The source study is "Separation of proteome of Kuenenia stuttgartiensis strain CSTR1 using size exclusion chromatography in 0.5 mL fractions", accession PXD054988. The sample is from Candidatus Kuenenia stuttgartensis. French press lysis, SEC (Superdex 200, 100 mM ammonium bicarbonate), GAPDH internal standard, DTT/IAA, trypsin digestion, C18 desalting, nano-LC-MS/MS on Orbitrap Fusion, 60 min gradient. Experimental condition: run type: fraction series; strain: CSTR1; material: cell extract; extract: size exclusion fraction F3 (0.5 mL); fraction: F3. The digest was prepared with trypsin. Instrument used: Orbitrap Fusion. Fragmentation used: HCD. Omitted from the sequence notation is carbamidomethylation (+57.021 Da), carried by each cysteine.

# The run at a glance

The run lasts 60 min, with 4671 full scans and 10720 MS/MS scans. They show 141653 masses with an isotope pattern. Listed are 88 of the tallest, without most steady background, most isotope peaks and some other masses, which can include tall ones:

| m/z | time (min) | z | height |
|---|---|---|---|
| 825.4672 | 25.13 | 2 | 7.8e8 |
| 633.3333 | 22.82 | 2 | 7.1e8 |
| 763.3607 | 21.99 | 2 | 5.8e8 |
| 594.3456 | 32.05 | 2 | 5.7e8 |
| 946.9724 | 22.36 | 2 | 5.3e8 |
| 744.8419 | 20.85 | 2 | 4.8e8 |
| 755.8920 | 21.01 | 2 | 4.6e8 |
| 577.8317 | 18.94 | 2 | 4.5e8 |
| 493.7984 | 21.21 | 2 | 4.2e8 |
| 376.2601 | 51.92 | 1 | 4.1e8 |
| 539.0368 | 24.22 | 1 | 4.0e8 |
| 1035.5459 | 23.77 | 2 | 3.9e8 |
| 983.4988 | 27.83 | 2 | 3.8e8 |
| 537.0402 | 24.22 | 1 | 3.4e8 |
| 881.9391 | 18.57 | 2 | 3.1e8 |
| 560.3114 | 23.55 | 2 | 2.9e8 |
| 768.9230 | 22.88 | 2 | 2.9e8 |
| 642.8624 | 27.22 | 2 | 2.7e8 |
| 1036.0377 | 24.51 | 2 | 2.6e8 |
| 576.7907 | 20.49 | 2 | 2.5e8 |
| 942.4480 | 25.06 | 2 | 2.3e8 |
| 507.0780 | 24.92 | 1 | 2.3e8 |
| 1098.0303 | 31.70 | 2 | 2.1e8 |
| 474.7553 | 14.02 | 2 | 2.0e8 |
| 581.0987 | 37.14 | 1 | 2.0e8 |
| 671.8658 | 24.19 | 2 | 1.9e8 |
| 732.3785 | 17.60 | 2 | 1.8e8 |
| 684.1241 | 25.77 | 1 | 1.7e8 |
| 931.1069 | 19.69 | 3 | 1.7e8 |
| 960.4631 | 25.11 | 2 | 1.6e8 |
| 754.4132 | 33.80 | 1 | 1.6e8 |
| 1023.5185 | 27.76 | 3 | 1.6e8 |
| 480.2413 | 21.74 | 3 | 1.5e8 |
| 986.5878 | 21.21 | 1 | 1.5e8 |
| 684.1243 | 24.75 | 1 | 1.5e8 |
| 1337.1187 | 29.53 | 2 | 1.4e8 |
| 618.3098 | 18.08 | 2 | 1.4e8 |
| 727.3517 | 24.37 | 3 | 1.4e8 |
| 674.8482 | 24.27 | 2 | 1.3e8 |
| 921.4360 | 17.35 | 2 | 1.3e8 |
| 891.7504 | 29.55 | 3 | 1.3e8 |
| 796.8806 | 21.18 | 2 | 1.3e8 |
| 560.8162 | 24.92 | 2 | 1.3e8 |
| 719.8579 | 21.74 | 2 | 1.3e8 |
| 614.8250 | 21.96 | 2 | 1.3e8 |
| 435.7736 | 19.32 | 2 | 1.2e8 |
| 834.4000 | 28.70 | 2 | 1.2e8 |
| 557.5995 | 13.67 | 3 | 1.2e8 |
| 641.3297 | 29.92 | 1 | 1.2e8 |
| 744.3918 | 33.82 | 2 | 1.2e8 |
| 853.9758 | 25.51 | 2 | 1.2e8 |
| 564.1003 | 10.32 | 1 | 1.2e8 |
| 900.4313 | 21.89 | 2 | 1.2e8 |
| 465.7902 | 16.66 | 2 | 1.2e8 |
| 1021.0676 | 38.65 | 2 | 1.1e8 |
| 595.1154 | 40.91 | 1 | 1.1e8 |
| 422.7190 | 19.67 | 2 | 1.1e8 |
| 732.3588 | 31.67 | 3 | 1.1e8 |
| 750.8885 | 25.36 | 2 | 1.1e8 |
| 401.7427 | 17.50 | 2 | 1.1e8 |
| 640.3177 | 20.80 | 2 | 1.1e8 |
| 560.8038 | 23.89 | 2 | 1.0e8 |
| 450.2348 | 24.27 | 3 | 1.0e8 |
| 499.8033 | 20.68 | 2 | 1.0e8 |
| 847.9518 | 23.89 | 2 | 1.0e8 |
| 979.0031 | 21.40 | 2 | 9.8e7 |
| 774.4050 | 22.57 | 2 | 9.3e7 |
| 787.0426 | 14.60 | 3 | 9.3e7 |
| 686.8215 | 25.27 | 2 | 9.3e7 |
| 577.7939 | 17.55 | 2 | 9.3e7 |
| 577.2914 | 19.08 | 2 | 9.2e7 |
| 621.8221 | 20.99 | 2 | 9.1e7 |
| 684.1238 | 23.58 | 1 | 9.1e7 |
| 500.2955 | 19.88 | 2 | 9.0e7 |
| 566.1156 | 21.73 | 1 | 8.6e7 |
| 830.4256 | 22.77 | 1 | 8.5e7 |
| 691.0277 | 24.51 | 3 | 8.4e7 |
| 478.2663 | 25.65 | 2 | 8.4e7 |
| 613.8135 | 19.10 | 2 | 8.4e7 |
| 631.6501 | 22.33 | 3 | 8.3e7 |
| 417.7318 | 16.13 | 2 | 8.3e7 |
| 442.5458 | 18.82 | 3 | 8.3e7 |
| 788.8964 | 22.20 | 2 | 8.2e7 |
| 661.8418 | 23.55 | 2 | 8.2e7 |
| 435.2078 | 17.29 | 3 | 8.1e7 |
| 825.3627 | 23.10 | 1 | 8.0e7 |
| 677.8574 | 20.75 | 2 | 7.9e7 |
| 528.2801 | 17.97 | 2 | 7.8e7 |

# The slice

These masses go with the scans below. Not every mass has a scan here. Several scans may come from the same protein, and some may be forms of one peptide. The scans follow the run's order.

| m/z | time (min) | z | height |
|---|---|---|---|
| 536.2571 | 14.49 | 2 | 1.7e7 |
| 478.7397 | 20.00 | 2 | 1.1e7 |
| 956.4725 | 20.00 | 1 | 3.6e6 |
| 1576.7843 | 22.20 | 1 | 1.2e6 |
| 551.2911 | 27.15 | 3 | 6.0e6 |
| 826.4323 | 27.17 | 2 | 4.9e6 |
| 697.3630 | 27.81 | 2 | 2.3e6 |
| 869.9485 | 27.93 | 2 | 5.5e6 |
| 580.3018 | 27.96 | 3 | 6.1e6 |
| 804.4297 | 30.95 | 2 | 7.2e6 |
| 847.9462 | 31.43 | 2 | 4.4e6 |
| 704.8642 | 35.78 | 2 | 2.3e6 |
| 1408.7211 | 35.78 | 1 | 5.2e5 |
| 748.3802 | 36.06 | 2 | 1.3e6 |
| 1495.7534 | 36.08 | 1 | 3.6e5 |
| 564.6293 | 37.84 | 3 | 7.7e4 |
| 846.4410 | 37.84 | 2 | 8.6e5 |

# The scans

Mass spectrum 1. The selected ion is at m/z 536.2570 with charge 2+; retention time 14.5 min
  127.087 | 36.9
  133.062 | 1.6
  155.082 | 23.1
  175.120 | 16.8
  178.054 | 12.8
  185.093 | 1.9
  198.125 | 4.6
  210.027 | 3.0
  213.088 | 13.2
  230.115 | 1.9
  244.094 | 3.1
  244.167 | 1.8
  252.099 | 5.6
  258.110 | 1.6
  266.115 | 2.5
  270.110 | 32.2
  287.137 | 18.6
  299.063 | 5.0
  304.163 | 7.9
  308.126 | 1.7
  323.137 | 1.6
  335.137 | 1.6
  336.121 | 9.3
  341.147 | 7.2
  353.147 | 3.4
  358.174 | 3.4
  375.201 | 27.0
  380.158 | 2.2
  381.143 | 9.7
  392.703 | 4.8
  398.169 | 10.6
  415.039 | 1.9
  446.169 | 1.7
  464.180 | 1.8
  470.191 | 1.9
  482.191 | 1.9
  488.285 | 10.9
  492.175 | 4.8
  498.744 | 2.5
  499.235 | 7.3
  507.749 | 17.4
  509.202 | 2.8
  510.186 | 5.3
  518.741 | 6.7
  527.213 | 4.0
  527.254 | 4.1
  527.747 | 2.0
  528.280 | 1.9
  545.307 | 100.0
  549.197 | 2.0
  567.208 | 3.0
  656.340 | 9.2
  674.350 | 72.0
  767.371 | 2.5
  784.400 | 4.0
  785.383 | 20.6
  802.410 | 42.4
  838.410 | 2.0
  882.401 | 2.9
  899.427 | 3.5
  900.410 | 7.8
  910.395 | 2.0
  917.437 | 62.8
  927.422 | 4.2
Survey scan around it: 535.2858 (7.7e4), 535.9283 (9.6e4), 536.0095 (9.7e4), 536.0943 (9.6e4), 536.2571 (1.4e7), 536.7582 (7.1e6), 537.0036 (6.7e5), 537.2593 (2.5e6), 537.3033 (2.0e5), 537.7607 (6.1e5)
Candidate: GPDQEGLAER [0.99]
Source protein: Hypothetical (Diheme) protein (KsCSTR_07890, Q1PZE6, Kuenenia stuttgartiensis)
Ions assigned:
175.120 → y1
304.163 → y2
375.201 → y3
488.285 → y4
545.307 → y5
674.350 → y6
802.410 → y7
917.437 → y8
507.749 → y9++
155.082 → b2
270.110 → b3
398.169 → b4
527.213 → b5
287.137 → y2-NH3
358.174 → y3-NH3
528.280 → y5-NH3
656.340 → y6-H2O
784.400 → y7-H2O
785.383 → y7-NH3
392.703 → y7-H2O++
899.427 → y8-H2O
900.410 → y8-NH3
498.744 → y9-H2O++
499.235 → y9-NH3++
252.099 → b3-H2O
380.158 → b4-H2O
381.143 → b4-NH3
509.202 → b5-H2O
510.186 → b5-NH3
567.208 → b6-NH3
127.087 → a2
527.254 → precursor-H2O++
527.747 → precursor-NH3++
185.093 → PD-CO internal
213.088 → PD internal
230.115 → QE-CO internal
244.094 → DQ internal
258.110 → QE internal
341.147 → PDQ internal
470.191 → PDQE internal

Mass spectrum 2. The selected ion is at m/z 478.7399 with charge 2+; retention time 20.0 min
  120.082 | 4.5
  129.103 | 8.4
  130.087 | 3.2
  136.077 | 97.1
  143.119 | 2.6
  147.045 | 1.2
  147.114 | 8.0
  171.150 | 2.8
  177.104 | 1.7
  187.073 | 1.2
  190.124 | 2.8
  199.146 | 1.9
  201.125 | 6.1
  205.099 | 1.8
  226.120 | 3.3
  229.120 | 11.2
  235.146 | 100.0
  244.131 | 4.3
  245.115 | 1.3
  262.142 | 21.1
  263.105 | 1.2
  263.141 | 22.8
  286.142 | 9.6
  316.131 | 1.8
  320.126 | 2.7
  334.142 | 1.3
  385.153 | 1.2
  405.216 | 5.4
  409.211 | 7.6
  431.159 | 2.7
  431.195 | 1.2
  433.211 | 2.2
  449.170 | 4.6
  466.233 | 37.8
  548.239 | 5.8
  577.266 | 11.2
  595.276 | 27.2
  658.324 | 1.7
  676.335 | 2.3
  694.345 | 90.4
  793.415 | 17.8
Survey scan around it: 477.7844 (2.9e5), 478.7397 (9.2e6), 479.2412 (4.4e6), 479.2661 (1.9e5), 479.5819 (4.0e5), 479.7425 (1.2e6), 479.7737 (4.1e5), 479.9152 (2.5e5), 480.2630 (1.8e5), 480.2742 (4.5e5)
Candidate: YVVEGFDK [0.99]
Source protein: Hypothetical (Diheme) protein (KsCSTR_07890, Q1PZE6, Kuenenia stuttgartiensis)
Ions assigned:
147.114 → y1
262.142 → y2
409.211 → y3
466.233 → y4
595.276 → y5
694.345 → y6
793.415 → y7
263.141 → b2
129.103 → y1-H2O
130.087 → y1-NH3
244.131 → y2-H2O
245.115 → y2-NH3
577.266 → y5-H2O
676.335 → y6-H2O
235.146 → a2
171.150 → VV-CO internal
177.104 → GF-CO internal
187.073 → EG internal
199.146 → VV internal
201.125 → VE-CO internal
205.099 → GF internal
229.120 → VE internal
263.105 → FD internal
286.142 → VEG internal
316.131 → EGF-H2O internal
320.126 → GFD internal
334.142 → EGF internal
433.211 → VEGF internal
449.170 → EGFD internal
120.082 → F immonium
136.077 → Y immonium

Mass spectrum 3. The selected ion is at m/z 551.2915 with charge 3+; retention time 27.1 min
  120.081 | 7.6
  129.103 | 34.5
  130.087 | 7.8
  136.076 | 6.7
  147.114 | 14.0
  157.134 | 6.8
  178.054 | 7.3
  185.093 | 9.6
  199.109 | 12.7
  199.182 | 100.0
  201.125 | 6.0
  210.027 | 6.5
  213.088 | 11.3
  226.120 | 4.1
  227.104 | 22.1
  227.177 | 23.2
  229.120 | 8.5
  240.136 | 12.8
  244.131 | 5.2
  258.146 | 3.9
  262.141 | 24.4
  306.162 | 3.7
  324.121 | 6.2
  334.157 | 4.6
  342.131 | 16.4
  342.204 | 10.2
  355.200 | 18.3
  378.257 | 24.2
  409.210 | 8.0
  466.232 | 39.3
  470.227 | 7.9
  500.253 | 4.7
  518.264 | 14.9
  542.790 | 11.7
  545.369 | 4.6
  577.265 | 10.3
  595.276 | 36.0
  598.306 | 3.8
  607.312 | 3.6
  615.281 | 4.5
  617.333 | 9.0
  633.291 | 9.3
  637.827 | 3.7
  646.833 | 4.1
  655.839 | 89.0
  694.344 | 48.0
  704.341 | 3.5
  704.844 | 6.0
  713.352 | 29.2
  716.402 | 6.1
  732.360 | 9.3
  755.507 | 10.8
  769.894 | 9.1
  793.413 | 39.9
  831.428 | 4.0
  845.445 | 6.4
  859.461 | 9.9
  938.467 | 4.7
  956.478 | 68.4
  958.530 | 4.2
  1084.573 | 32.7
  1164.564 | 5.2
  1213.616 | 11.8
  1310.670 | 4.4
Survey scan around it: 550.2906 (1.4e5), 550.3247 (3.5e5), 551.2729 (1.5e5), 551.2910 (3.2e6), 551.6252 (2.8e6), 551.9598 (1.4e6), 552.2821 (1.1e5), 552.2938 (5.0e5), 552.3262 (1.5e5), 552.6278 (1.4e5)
Relative to scan 2, the neutral mass is about 695.39 Da heavier. Recurring here: scan 2's y1, y2, y3, y4, y5, y6 and y7. Moved by the same mass: scan 2's b2 to 958.530 (b8 here).
Candidate: IIDPEKYVVEGFDK [0.99]
Source protein: Hypothetical (Diheme) protein (KsCSTR_07890, Q1PZE6, Kuenenia stuttgartiensis)
Ions assigned:
147.114 → y1
262.141 → y2
409.210 → y3
466.232 → y4
595.276 → y5
694.344 → y6
793.413 → y7
956.478 → y8
1084.573 → y9
542.790 → y9++
1213.616 → y10
607.312 → y10++
1310.670 → y11
655.839 → y11++
713.352 → y12++
769.894 → y13++
227.177 → b2
342.204 → b3
859.461 → b7
958.530 → b8
129.103 → y1-H2O
130.087 → y1-NH3
244.131 → y2-H2O
577.265 → y5-H2O
938.467 → y8-H2O
470.227 → y8-NH3++
598.306 → y10-H2O++
646.833 → y11-H2O++
704.341 → y12-H2O++
704.844 → y12-NH3++
199.182 → a2
185.093 → DP-CO internal
199.109 → PE-CO internal
201.125 → ID-CO internal
213.088 → DP internal
227.104 → PE internal
229.120 → ID internal
240.136 → EK-H2O internal
258.146 → EK internal
324.121 → DPE-H2O internal
342.131 → DPE internal
355.200 → PEK internal
518.264 → PEKY internal
617.333 → PEKYV internal
716.402 → PEKYVV internal
120.081 → F immonium
136.076 → Y immonium

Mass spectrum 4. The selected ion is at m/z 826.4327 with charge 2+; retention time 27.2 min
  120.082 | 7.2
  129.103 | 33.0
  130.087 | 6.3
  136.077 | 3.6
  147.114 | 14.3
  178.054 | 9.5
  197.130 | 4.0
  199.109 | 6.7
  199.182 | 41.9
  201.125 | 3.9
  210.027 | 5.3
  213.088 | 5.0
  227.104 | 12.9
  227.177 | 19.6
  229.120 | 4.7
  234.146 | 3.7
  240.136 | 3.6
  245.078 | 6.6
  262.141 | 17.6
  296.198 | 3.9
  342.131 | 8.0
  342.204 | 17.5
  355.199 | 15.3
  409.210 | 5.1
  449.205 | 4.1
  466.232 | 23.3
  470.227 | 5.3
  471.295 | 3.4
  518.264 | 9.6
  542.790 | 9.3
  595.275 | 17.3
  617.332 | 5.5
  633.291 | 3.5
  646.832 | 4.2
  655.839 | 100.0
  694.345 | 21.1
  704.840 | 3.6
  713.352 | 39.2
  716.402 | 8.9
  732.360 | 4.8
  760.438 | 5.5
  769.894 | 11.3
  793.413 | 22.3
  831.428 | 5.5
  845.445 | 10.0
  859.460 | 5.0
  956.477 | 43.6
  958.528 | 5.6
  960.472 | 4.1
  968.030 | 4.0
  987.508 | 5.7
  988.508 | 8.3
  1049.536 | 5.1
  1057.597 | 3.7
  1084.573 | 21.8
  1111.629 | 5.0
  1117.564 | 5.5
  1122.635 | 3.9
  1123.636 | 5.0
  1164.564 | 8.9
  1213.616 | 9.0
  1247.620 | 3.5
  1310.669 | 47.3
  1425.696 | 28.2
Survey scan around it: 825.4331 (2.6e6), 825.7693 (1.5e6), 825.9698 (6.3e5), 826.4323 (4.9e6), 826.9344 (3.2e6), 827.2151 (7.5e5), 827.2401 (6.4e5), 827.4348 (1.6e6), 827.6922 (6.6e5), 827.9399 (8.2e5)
Same neutral mass as scan 3, in a different charge state and at about the same time. Recurring here: that scan's y8, y9, y9++, y10, y11, y11++, y12++ and y13++.
Candidate: IIDPEKYVVEGFDK [0.99]
Source protein: Hypothetical (Diheme) protein (KsCSTR_07890, Q1PZE6, Kuenenia stuttgartiensis)
Ions assigned:
147.114 → y1
262.141 → y2
409.210 → y3
466.232 → y4
595.275 → y5
694.345 → y6
793.413 → y7
956.477 → y8
1084.573 → y9
542.790 → y9++
1213.616 → y10
1310.669 → y11
655.839 → y11++
1425.696 → y12
713.352 → y12++
769.894 → y13++
227.177 → b2
342.204 → b3
859.460 → b7
958.528 → b8
1057.597 → b9
129.103 → y1-H2O
130.087 → y1-NH3
449.205 → y4-NH3
470.227 → y8-NH3++
646.832 → y11-H2O++
704.840 → y12-NH3++
199.182 → a2
199.109 → PE-CO internal
201.125 → ID-CO internal
213.088 → DP internal
227.104 → PE internal
229.120 → ID internal
342.131 → DPE internal
355.199 → PEK internal
518.264 → PEKY internal
617.332 → PEKYV internal
716.402 → PEKYVV internal
120.082 → F immonium
136.077 → Y immonium

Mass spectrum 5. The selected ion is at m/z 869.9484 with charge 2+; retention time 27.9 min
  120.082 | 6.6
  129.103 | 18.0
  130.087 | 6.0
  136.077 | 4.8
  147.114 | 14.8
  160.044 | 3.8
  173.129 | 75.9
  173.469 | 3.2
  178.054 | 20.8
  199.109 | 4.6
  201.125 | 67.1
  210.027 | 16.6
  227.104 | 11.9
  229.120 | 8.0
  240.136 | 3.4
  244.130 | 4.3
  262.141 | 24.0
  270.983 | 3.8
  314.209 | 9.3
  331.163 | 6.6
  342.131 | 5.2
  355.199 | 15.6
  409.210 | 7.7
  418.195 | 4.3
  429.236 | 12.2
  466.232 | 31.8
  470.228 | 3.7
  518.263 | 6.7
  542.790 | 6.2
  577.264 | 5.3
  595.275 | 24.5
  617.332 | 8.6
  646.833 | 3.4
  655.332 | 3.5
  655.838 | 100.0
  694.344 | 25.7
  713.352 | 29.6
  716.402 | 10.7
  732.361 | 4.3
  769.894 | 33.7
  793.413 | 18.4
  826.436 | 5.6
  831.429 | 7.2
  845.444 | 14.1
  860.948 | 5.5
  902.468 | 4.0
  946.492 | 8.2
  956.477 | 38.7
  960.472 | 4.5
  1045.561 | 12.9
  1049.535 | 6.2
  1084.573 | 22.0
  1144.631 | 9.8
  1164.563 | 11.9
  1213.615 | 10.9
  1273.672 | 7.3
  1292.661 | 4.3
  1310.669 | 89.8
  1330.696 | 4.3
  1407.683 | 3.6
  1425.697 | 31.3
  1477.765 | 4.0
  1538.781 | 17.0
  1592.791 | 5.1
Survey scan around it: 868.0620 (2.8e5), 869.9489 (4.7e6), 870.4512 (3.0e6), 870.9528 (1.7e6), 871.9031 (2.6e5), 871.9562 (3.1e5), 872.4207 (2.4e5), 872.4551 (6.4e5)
Relative to scan 3, the neutral mass is about 87.03 Da heavier. The peaks in common include scan 3's y8, y9, y9++, y10, y11, y11++, y12++ and y13++. Shifted by that mass: scan 3's b2 to 314.209 (b3 here), b3 to 429.236 (b4 here), b7 to 946.492 (b8 here), b8 to 1045.561 (b9 here).
Candidate: SIIDPEKYVVEGFDK [0.99]
Source protein: Hypothetical (Diheme) protein (KsCSTR_07890, Q1PZE6, Kuenenia stuttgartiensis)
Ions assigned:
147.114 → y1
262.141 → y2
409.210 → y3
466.232 → y4
595.275 → y5
694.344 → y6
793.413 → y7
956.477 → y8
1084.573 → y9
542.790 → y9++
1213.615 → y10
1310.669 → y11
655.838 → y11++
1425.697 → y12
713.352 → y12++
1538.781 → y13
769.894 → y13++
826.436 → y14++
201.125 → b2
314.209 → b3
429.236 → b4
655.332 → b6
946.492 → b8
1045.561 → b9
1144.631 → b10
1273.672 → b11
1330.696 → b12
1477.765 → b13
1592.791 → b14
129.103 → y1-H2O
130.087 → y1-NH3
244.130 → y2-H2O
577.264 → y5-H2O
470.228 → y8-NH3++
1292.661 → y11-H2O
646.833 → y11-H2O++
1407.683 → y12-H2O
173.129 → a2
860.948 → precursor-H2O++
199.109 → PE-CO internal
227.104 → PE internal
229.120 → ID internal
342.131 → DPE internal
355.199 → PEK internal
518.263 → PEKY internal
617.332 → PEKYV internal
716.402 → PEKYVV internal
120.082 → F immonium
136.077 → Y immonium

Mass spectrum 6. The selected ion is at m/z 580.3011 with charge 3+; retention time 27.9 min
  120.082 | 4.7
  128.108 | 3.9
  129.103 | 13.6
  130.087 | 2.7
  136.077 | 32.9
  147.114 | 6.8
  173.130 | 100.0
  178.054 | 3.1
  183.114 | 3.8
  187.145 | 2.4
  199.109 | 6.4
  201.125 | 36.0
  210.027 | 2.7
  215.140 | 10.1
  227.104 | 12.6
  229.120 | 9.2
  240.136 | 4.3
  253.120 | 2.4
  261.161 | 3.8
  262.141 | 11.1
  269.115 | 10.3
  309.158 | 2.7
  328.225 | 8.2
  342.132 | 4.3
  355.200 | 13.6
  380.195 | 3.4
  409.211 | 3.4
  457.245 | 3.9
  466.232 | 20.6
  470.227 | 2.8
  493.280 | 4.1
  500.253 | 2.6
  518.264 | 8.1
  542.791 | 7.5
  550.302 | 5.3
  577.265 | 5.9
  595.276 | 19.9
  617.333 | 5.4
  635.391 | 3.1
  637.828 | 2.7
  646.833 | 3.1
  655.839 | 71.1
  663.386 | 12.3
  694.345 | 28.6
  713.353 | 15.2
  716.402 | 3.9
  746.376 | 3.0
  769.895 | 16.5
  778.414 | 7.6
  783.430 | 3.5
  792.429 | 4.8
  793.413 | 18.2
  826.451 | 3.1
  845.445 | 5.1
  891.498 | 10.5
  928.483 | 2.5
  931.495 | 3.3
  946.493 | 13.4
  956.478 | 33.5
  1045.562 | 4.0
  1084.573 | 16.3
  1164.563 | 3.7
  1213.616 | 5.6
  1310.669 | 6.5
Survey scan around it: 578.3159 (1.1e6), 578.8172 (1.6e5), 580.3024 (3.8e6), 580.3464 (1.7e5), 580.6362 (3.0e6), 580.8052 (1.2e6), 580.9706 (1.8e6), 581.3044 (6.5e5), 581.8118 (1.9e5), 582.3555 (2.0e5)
Same neutral mass as scan 5, at another charge and at about the same time. Shared peaks include scan 5's y8, y9, y9++, y10, y11, y11++, y12++ and y13++.
Candidate: SIIDPEKYVVEGFDK [0.99]
Source protein: Hypothetical (Diheme) protein (KsCSTR_07890, Q1PZE6, Kuenenia stuttgartiensis)
Ions assigned:
147.114 → y1
262.141 → y2
409.211 → y3
466.232 → y4
595.276 → y5
694.345 → y6
793.413 → y7
956.478 → y8
1084.573 → y9
542.791 → y9++
1213.616 → y10
1310.669 → y11
655.839 → y11++
713.353 → y12++
769.895 → y13++
201.125 → b2
783.430 → b7
946.493 → b8
1045.562 → b9
129.103 → y1-H2O
130.087 → y1-NH3
577.265 → y5-H2O
470.227 → y8-NH3++
646.833 → y11-H2O++
183.114 → b2-H2O
928.483 → b8-H2O
173.130 → a2
199.109 → PE-CO internal
227.104 → PE internal
229.120 → ID internal
342.132 → DPE internal
355.200 → PEK internal
518.264 → PEKY internal
617.333 → PEKYV internal
716.402 → PEKYVV internal
120.082 → F immonium
136.077 → Y immonium

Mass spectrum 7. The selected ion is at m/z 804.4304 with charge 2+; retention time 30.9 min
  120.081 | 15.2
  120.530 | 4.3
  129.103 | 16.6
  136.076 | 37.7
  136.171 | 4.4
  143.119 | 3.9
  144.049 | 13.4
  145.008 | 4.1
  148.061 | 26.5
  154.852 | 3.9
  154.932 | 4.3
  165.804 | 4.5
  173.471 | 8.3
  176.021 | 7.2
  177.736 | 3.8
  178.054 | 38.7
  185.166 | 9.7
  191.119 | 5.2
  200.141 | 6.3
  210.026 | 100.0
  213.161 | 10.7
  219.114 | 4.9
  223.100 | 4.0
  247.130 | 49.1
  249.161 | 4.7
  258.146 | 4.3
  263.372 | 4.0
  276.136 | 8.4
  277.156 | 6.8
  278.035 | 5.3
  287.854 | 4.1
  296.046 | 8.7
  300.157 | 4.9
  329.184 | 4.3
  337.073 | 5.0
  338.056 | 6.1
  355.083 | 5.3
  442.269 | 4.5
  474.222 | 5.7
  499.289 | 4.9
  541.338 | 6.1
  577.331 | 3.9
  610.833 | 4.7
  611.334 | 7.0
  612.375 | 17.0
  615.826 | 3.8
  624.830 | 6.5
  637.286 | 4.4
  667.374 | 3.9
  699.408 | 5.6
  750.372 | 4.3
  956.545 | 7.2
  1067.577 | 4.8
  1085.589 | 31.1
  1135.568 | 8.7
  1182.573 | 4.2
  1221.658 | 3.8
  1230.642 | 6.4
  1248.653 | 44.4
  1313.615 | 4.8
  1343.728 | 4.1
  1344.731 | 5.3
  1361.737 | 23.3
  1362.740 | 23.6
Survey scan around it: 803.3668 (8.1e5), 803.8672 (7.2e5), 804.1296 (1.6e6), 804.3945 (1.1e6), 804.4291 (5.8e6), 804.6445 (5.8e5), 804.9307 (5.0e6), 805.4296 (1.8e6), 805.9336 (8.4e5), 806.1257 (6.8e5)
Candidate: AKELGLSSGLEYLVE [0.98]
Source protein: Hypothetical (Diheme) protein (KsCSTR_07890, Q1PZE6, Kuenenia stuttgartiensis)
Ions assigned:
148.061 → y1
247.130 → y2
200.141 → b2
329.184 → b3
442.269 → b4
499.289 → b5
612.375 → b6
699.408 → b7
956.545 → b10
1085.589 → b11
1248.653 → b12
624.830 → b12++
1361.737 → b13
1067.577 → b11-H2O
1230.642 → b12-H2O
615.826 → b12-H2O++
1343.728 → b13-H2O
185.166 → LV-CO internal
213.161 → LV internal
249.161 → YL-CO internal
258.146 → KE internal
277.156 → YL internal
300.157 → ELG internal
136.076 → Y immonium
1344.731 → b13-H2O isotope
1362.740 → b13 isotope

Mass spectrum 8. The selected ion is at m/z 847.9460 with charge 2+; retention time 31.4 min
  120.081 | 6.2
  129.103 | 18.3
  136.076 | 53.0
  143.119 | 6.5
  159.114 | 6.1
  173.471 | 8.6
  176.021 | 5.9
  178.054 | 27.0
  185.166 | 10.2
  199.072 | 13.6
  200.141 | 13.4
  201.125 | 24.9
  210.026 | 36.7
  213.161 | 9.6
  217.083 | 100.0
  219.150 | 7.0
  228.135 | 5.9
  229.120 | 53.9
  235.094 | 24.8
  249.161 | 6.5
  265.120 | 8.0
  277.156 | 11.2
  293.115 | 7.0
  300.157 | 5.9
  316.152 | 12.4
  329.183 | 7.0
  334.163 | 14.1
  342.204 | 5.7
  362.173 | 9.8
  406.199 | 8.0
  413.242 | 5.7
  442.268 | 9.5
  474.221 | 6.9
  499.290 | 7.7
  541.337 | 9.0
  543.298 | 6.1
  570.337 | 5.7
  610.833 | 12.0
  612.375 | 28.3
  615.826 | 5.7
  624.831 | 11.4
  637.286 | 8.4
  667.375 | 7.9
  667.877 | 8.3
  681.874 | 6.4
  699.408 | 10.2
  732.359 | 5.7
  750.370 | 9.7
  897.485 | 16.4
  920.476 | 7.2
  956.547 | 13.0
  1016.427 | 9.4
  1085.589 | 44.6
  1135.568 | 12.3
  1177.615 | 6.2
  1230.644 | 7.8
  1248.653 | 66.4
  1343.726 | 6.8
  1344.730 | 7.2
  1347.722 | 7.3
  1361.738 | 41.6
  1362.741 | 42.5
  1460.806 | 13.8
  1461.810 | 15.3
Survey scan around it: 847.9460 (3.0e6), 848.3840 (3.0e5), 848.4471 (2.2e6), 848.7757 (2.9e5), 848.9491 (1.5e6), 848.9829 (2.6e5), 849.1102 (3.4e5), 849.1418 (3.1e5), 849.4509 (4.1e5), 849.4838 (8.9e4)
Compared with scan 7, the neutral mass is about 87.03 Da heavier. The peaks in common include scan 7's b5, b6, b7, b10, b11, b12, b12++ and b13. Shifted by that mass: that scan's y1 to 235.094 (y2 here), y2 to 334.163 (y3 here).
Candidate: AKELGLSSGLEYLVES [0.99]
Source protein: Hypothetical (Diheme) protein (KsCSTR_07890, Q1PZE6, Kuenenia stuttgartiensis)
Ions assigned:
235.094 → y2
334.163 → y3
200.141 → b2
329.183 → b3
442.268 → b4
499.290 → b5
612.375 → b6
699.408 → b7
956.547 → b10
1085.589 → b11
543.298 → b11++
1248.653 → b12
624.831 → b12++
1361.738 → b13
1460.806 → b14
217.083 → y2-H2O
316.152 → y3-H2O
1230.644 → b12-H2O
615.826 → b12-H2O++
1343.726 → b13-H2O
185.166 → LV-CO internal
201.125 → LS internal
213.161 → LV internal
229.120 → VE internal
249.161 → YL-CO internal
265.120 → EY-CO internal
277.156 → YL internal
293.115 → EY internal
300.157 → ELG internal
342.204 → LVE internal
406.199 → LEY internal
413.242 → ELGL internal
136.076 → Y immonium
1344.730 → b13-H2O isotope
1362.741 → b13 isotope
1461.810 → b14 isotope

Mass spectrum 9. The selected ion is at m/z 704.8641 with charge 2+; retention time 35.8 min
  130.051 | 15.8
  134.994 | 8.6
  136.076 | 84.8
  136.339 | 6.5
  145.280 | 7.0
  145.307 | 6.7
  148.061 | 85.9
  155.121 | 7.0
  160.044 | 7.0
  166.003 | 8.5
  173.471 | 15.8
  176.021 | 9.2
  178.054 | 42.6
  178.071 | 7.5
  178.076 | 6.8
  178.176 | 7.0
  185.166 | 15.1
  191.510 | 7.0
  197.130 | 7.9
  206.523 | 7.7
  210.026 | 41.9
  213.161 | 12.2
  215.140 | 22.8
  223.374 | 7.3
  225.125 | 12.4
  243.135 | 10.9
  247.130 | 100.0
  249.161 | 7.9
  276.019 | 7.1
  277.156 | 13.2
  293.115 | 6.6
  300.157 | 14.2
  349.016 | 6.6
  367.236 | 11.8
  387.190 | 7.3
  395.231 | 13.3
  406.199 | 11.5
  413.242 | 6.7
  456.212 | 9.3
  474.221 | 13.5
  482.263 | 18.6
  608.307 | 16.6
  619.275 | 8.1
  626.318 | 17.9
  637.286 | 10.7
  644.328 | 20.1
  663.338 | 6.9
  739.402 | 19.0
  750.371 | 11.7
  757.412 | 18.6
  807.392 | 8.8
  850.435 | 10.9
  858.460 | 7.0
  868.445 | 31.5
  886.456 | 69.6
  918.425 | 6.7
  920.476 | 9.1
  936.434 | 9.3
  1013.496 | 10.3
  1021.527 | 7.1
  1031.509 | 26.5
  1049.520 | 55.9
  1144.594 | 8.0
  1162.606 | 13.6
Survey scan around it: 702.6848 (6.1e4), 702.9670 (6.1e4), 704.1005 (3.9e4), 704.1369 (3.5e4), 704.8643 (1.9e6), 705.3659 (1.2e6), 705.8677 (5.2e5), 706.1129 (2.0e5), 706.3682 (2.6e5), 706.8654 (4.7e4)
Compared with scan 7, this peptide measures about 199.13 Da lighter. The peaks in common include that scan's y1 and y2. Moved by the same mass: scan 7's b4 to 243.135 (b2 here), b5 to 300.157 (b3 here), b6 to 413.242 (b4 here), b10 to 757.412 (b8 here), b11 to 886.456 (b9 here).
Candidate: ELGLSSGLEYLVE [0.99]
Source protein: Hypothetical (Diheme) protein (KsCSTR_07890, Q1PZE6, Kuenenia stuttgartiensis)
Ions assigned:
148.061 → y1
247.130 → y2
243.135 → b2
300.157 → b3
413.242 → b4
644.328 → b7
757.412 → b8
886.456 → b9
1049.520 → b10
1162.606 → b11
130.051 → y1-H2O
225.125 → b2-H2O
395.231 → b4-H2O
482.263 → b5-H2O
626.318 → b7-H2O
739.402 → b8-H2O
868.445 → b9-H2O
1031.509 → b10-H2O
1144.594 → b11-H2O
215.140 → a2
858.460 → a9
1021.527 → a10
185.166 → LV-CO internal
213.161 → LV internal
249.161 → YL-CO internal
277.156 → YL internal
293.115 → EY internal
387.190 → SGLE internal
406.199 → LEY internal
136.076 → Y immonium

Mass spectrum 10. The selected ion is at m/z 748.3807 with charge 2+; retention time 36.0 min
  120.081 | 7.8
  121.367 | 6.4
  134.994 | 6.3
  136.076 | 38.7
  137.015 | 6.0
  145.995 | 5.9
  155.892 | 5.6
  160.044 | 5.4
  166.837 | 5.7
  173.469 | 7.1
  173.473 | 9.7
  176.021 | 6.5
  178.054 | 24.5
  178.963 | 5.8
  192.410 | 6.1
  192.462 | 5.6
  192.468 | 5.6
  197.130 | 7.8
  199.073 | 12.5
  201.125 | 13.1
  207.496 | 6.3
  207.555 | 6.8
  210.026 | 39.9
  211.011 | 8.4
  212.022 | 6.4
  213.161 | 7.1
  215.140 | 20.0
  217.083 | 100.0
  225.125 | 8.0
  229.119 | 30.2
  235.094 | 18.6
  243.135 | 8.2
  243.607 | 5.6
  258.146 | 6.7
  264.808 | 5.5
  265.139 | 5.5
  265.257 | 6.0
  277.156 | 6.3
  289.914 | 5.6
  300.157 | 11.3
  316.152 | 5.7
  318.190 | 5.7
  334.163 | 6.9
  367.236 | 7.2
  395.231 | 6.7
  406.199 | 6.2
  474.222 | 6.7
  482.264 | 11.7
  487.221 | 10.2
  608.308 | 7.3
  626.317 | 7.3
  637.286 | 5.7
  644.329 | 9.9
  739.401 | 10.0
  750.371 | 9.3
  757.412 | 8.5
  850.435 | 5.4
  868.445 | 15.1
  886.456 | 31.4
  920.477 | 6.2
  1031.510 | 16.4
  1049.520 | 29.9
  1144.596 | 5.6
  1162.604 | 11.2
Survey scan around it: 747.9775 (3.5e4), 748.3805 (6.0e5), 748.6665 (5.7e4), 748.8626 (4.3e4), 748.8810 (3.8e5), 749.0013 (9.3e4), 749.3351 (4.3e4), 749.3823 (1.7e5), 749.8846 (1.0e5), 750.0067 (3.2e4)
Compared with scan 9, the neutral mass is about 87.03 Da heavier. Shared peaks include scan 9's b2, b3, b7, b8, b9, b10 and b11. Shifted by that mass: that scan's y1 to 235.094 (y2 here), y2 to 334.163 (y3 here).
Candidate: ELGLSSGLEYLVES [0.99]
Source protein: Hypothetical (Diheme) protein (KsCSTR_07890, Q1PZE6, Kuenenia stuttgartiensis)
Ions assigned:
235.094 → y2
334.163 → y3
243.135 → b2
300.157 → b3
644.329 → b7
757.412 → b8
886.456 → b9
1049.520 → b10
1162.604 → b11
217.083 → y2-H2O
316.152 → y3-H2O
225.125 → b2-H2O
395.231 → b4-H2O
482.264 → b5-H2O
626.317 → b7-H2O
739.401 → b8-H2O
868.445 → b9-H2O
1031.510 → b10-H2O
1144.596 → b11-H2O
215.140 → a2
201.125 → LS internal
213.161 → LV internal
229.119 → VE internal
258.146 → GLS internal
277.156 → YL internal
406.199 → LEY internal
136.076 → Y immonium

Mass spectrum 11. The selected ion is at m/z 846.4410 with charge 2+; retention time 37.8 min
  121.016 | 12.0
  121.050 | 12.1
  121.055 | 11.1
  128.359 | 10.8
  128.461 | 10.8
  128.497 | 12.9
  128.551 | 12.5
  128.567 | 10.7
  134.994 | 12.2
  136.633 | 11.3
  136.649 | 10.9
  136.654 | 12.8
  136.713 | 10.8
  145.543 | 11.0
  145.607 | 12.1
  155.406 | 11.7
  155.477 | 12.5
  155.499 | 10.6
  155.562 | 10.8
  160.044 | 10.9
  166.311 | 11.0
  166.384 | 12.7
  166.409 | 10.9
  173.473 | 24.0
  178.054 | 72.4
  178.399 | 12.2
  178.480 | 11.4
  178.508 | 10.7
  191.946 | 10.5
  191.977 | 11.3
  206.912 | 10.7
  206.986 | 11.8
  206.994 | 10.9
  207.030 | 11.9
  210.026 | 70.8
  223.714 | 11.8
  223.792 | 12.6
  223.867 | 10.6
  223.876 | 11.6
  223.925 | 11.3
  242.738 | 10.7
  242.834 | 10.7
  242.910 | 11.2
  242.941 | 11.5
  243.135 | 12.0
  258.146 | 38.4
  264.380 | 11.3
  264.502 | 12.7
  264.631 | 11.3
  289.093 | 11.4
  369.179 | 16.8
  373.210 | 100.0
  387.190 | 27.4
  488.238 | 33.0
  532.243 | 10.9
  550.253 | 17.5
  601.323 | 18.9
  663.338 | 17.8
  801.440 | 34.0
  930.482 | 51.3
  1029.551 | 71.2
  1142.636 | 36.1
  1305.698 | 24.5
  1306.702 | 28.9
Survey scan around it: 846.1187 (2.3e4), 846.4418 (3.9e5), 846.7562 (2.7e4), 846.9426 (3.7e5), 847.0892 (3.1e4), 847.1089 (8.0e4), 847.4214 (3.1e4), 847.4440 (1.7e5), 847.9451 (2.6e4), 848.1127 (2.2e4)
Candidate: SGLEYLVESIIDPEK [0.99]
Source protein: Hypothetical (Diheme) protein (KsCSTR_07890, Q1PZE6, Kuenenia stuttgartiensis)
Ions assigned:
373.210 → y3
488.238 → y4
601.323 → y5
801.440 → y7
930.482 → y8
1029.551 → y9
1142.636 → y10
1305.698 → y11
258.146 → b3
387.190 → b4
550.253 → b5
663.338 → b6
369.179 → b4-H2O
532.243 → b5-H2O
243.135 → LE internal
1306.702 → y11 isotope

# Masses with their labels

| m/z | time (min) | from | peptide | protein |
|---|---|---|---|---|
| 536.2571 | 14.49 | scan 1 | GPDQEGLAER | Hypothetical (Diheme) protein (Q1PZE6) |
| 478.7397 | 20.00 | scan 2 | YVVEGFDK | Hypothetical (Diheme) protein (Q1PZE6) |
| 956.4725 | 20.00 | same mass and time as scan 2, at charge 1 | YVVEGFDK | Hypothetical (Diheme) protein (Q1PZE6) |
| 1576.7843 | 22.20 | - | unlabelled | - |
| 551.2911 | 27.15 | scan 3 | IIDPEKYVVEGFDK | Hypothetical (Diheme) protein (Q1PZE6) |
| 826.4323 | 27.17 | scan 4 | IIDPEKYVVEGFDK | Hypothetical (Diheme) protein (Q1PZE6) |
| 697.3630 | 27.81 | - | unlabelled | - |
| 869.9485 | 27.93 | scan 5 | SIIDPEKYVVEGFDK | Hypothetical (Diheme) protein (Q1PZE6) |
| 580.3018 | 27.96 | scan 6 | SIIDPEKYVVEGFDK | Hypothetical (Diheme) protein (Q1PZE6) |
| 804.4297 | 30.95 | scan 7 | AKELGLSSGLEYLVE | Hypothetical (Diheme) protein (Q1PZE6) |
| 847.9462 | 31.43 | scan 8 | AKELGLSSGLEYLVES | Hypothetical (Diheme) protein (Q1PZE6) |
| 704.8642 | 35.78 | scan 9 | ELGLSSGLEYLVE | Hypothetical (Diheme) protein (Q1PZE6) |
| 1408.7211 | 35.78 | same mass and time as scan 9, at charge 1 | ELGLSSGLEYLVE | Hypothetical (Diheme) protein (Q1PZE6) |
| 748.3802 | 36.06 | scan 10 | ELGLSSGLEYLVES | Hypothetical (Diheme) protein (Q1PZE6) |
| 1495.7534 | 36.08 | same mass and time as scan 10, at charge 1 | ELGLSSGLEYLVES | Hypothetical (Diheme) protein (Q1PZE6) |
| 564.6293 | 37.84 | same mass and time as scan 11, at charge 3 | SGLEYLVESIIDPEK | Hypothetical (Diheme) protein (Q1PZE6) |
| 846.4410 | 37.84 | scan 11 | SGLEYLVESIIDPEK | Hypothetical (Diheme) protein (Q1PZE6) |

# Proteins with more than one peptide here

- Scans 1, 2, 3, 4, 5, 6, 7, 8, 9, 10 and 11: 9 peptides of Hypothetical (Diheme) protein (KsCSTR_07890, Q1PZE6, Kuenenia stuttgartiensis). These scans cover residues 71-80 and 85-114 of its 316 residues.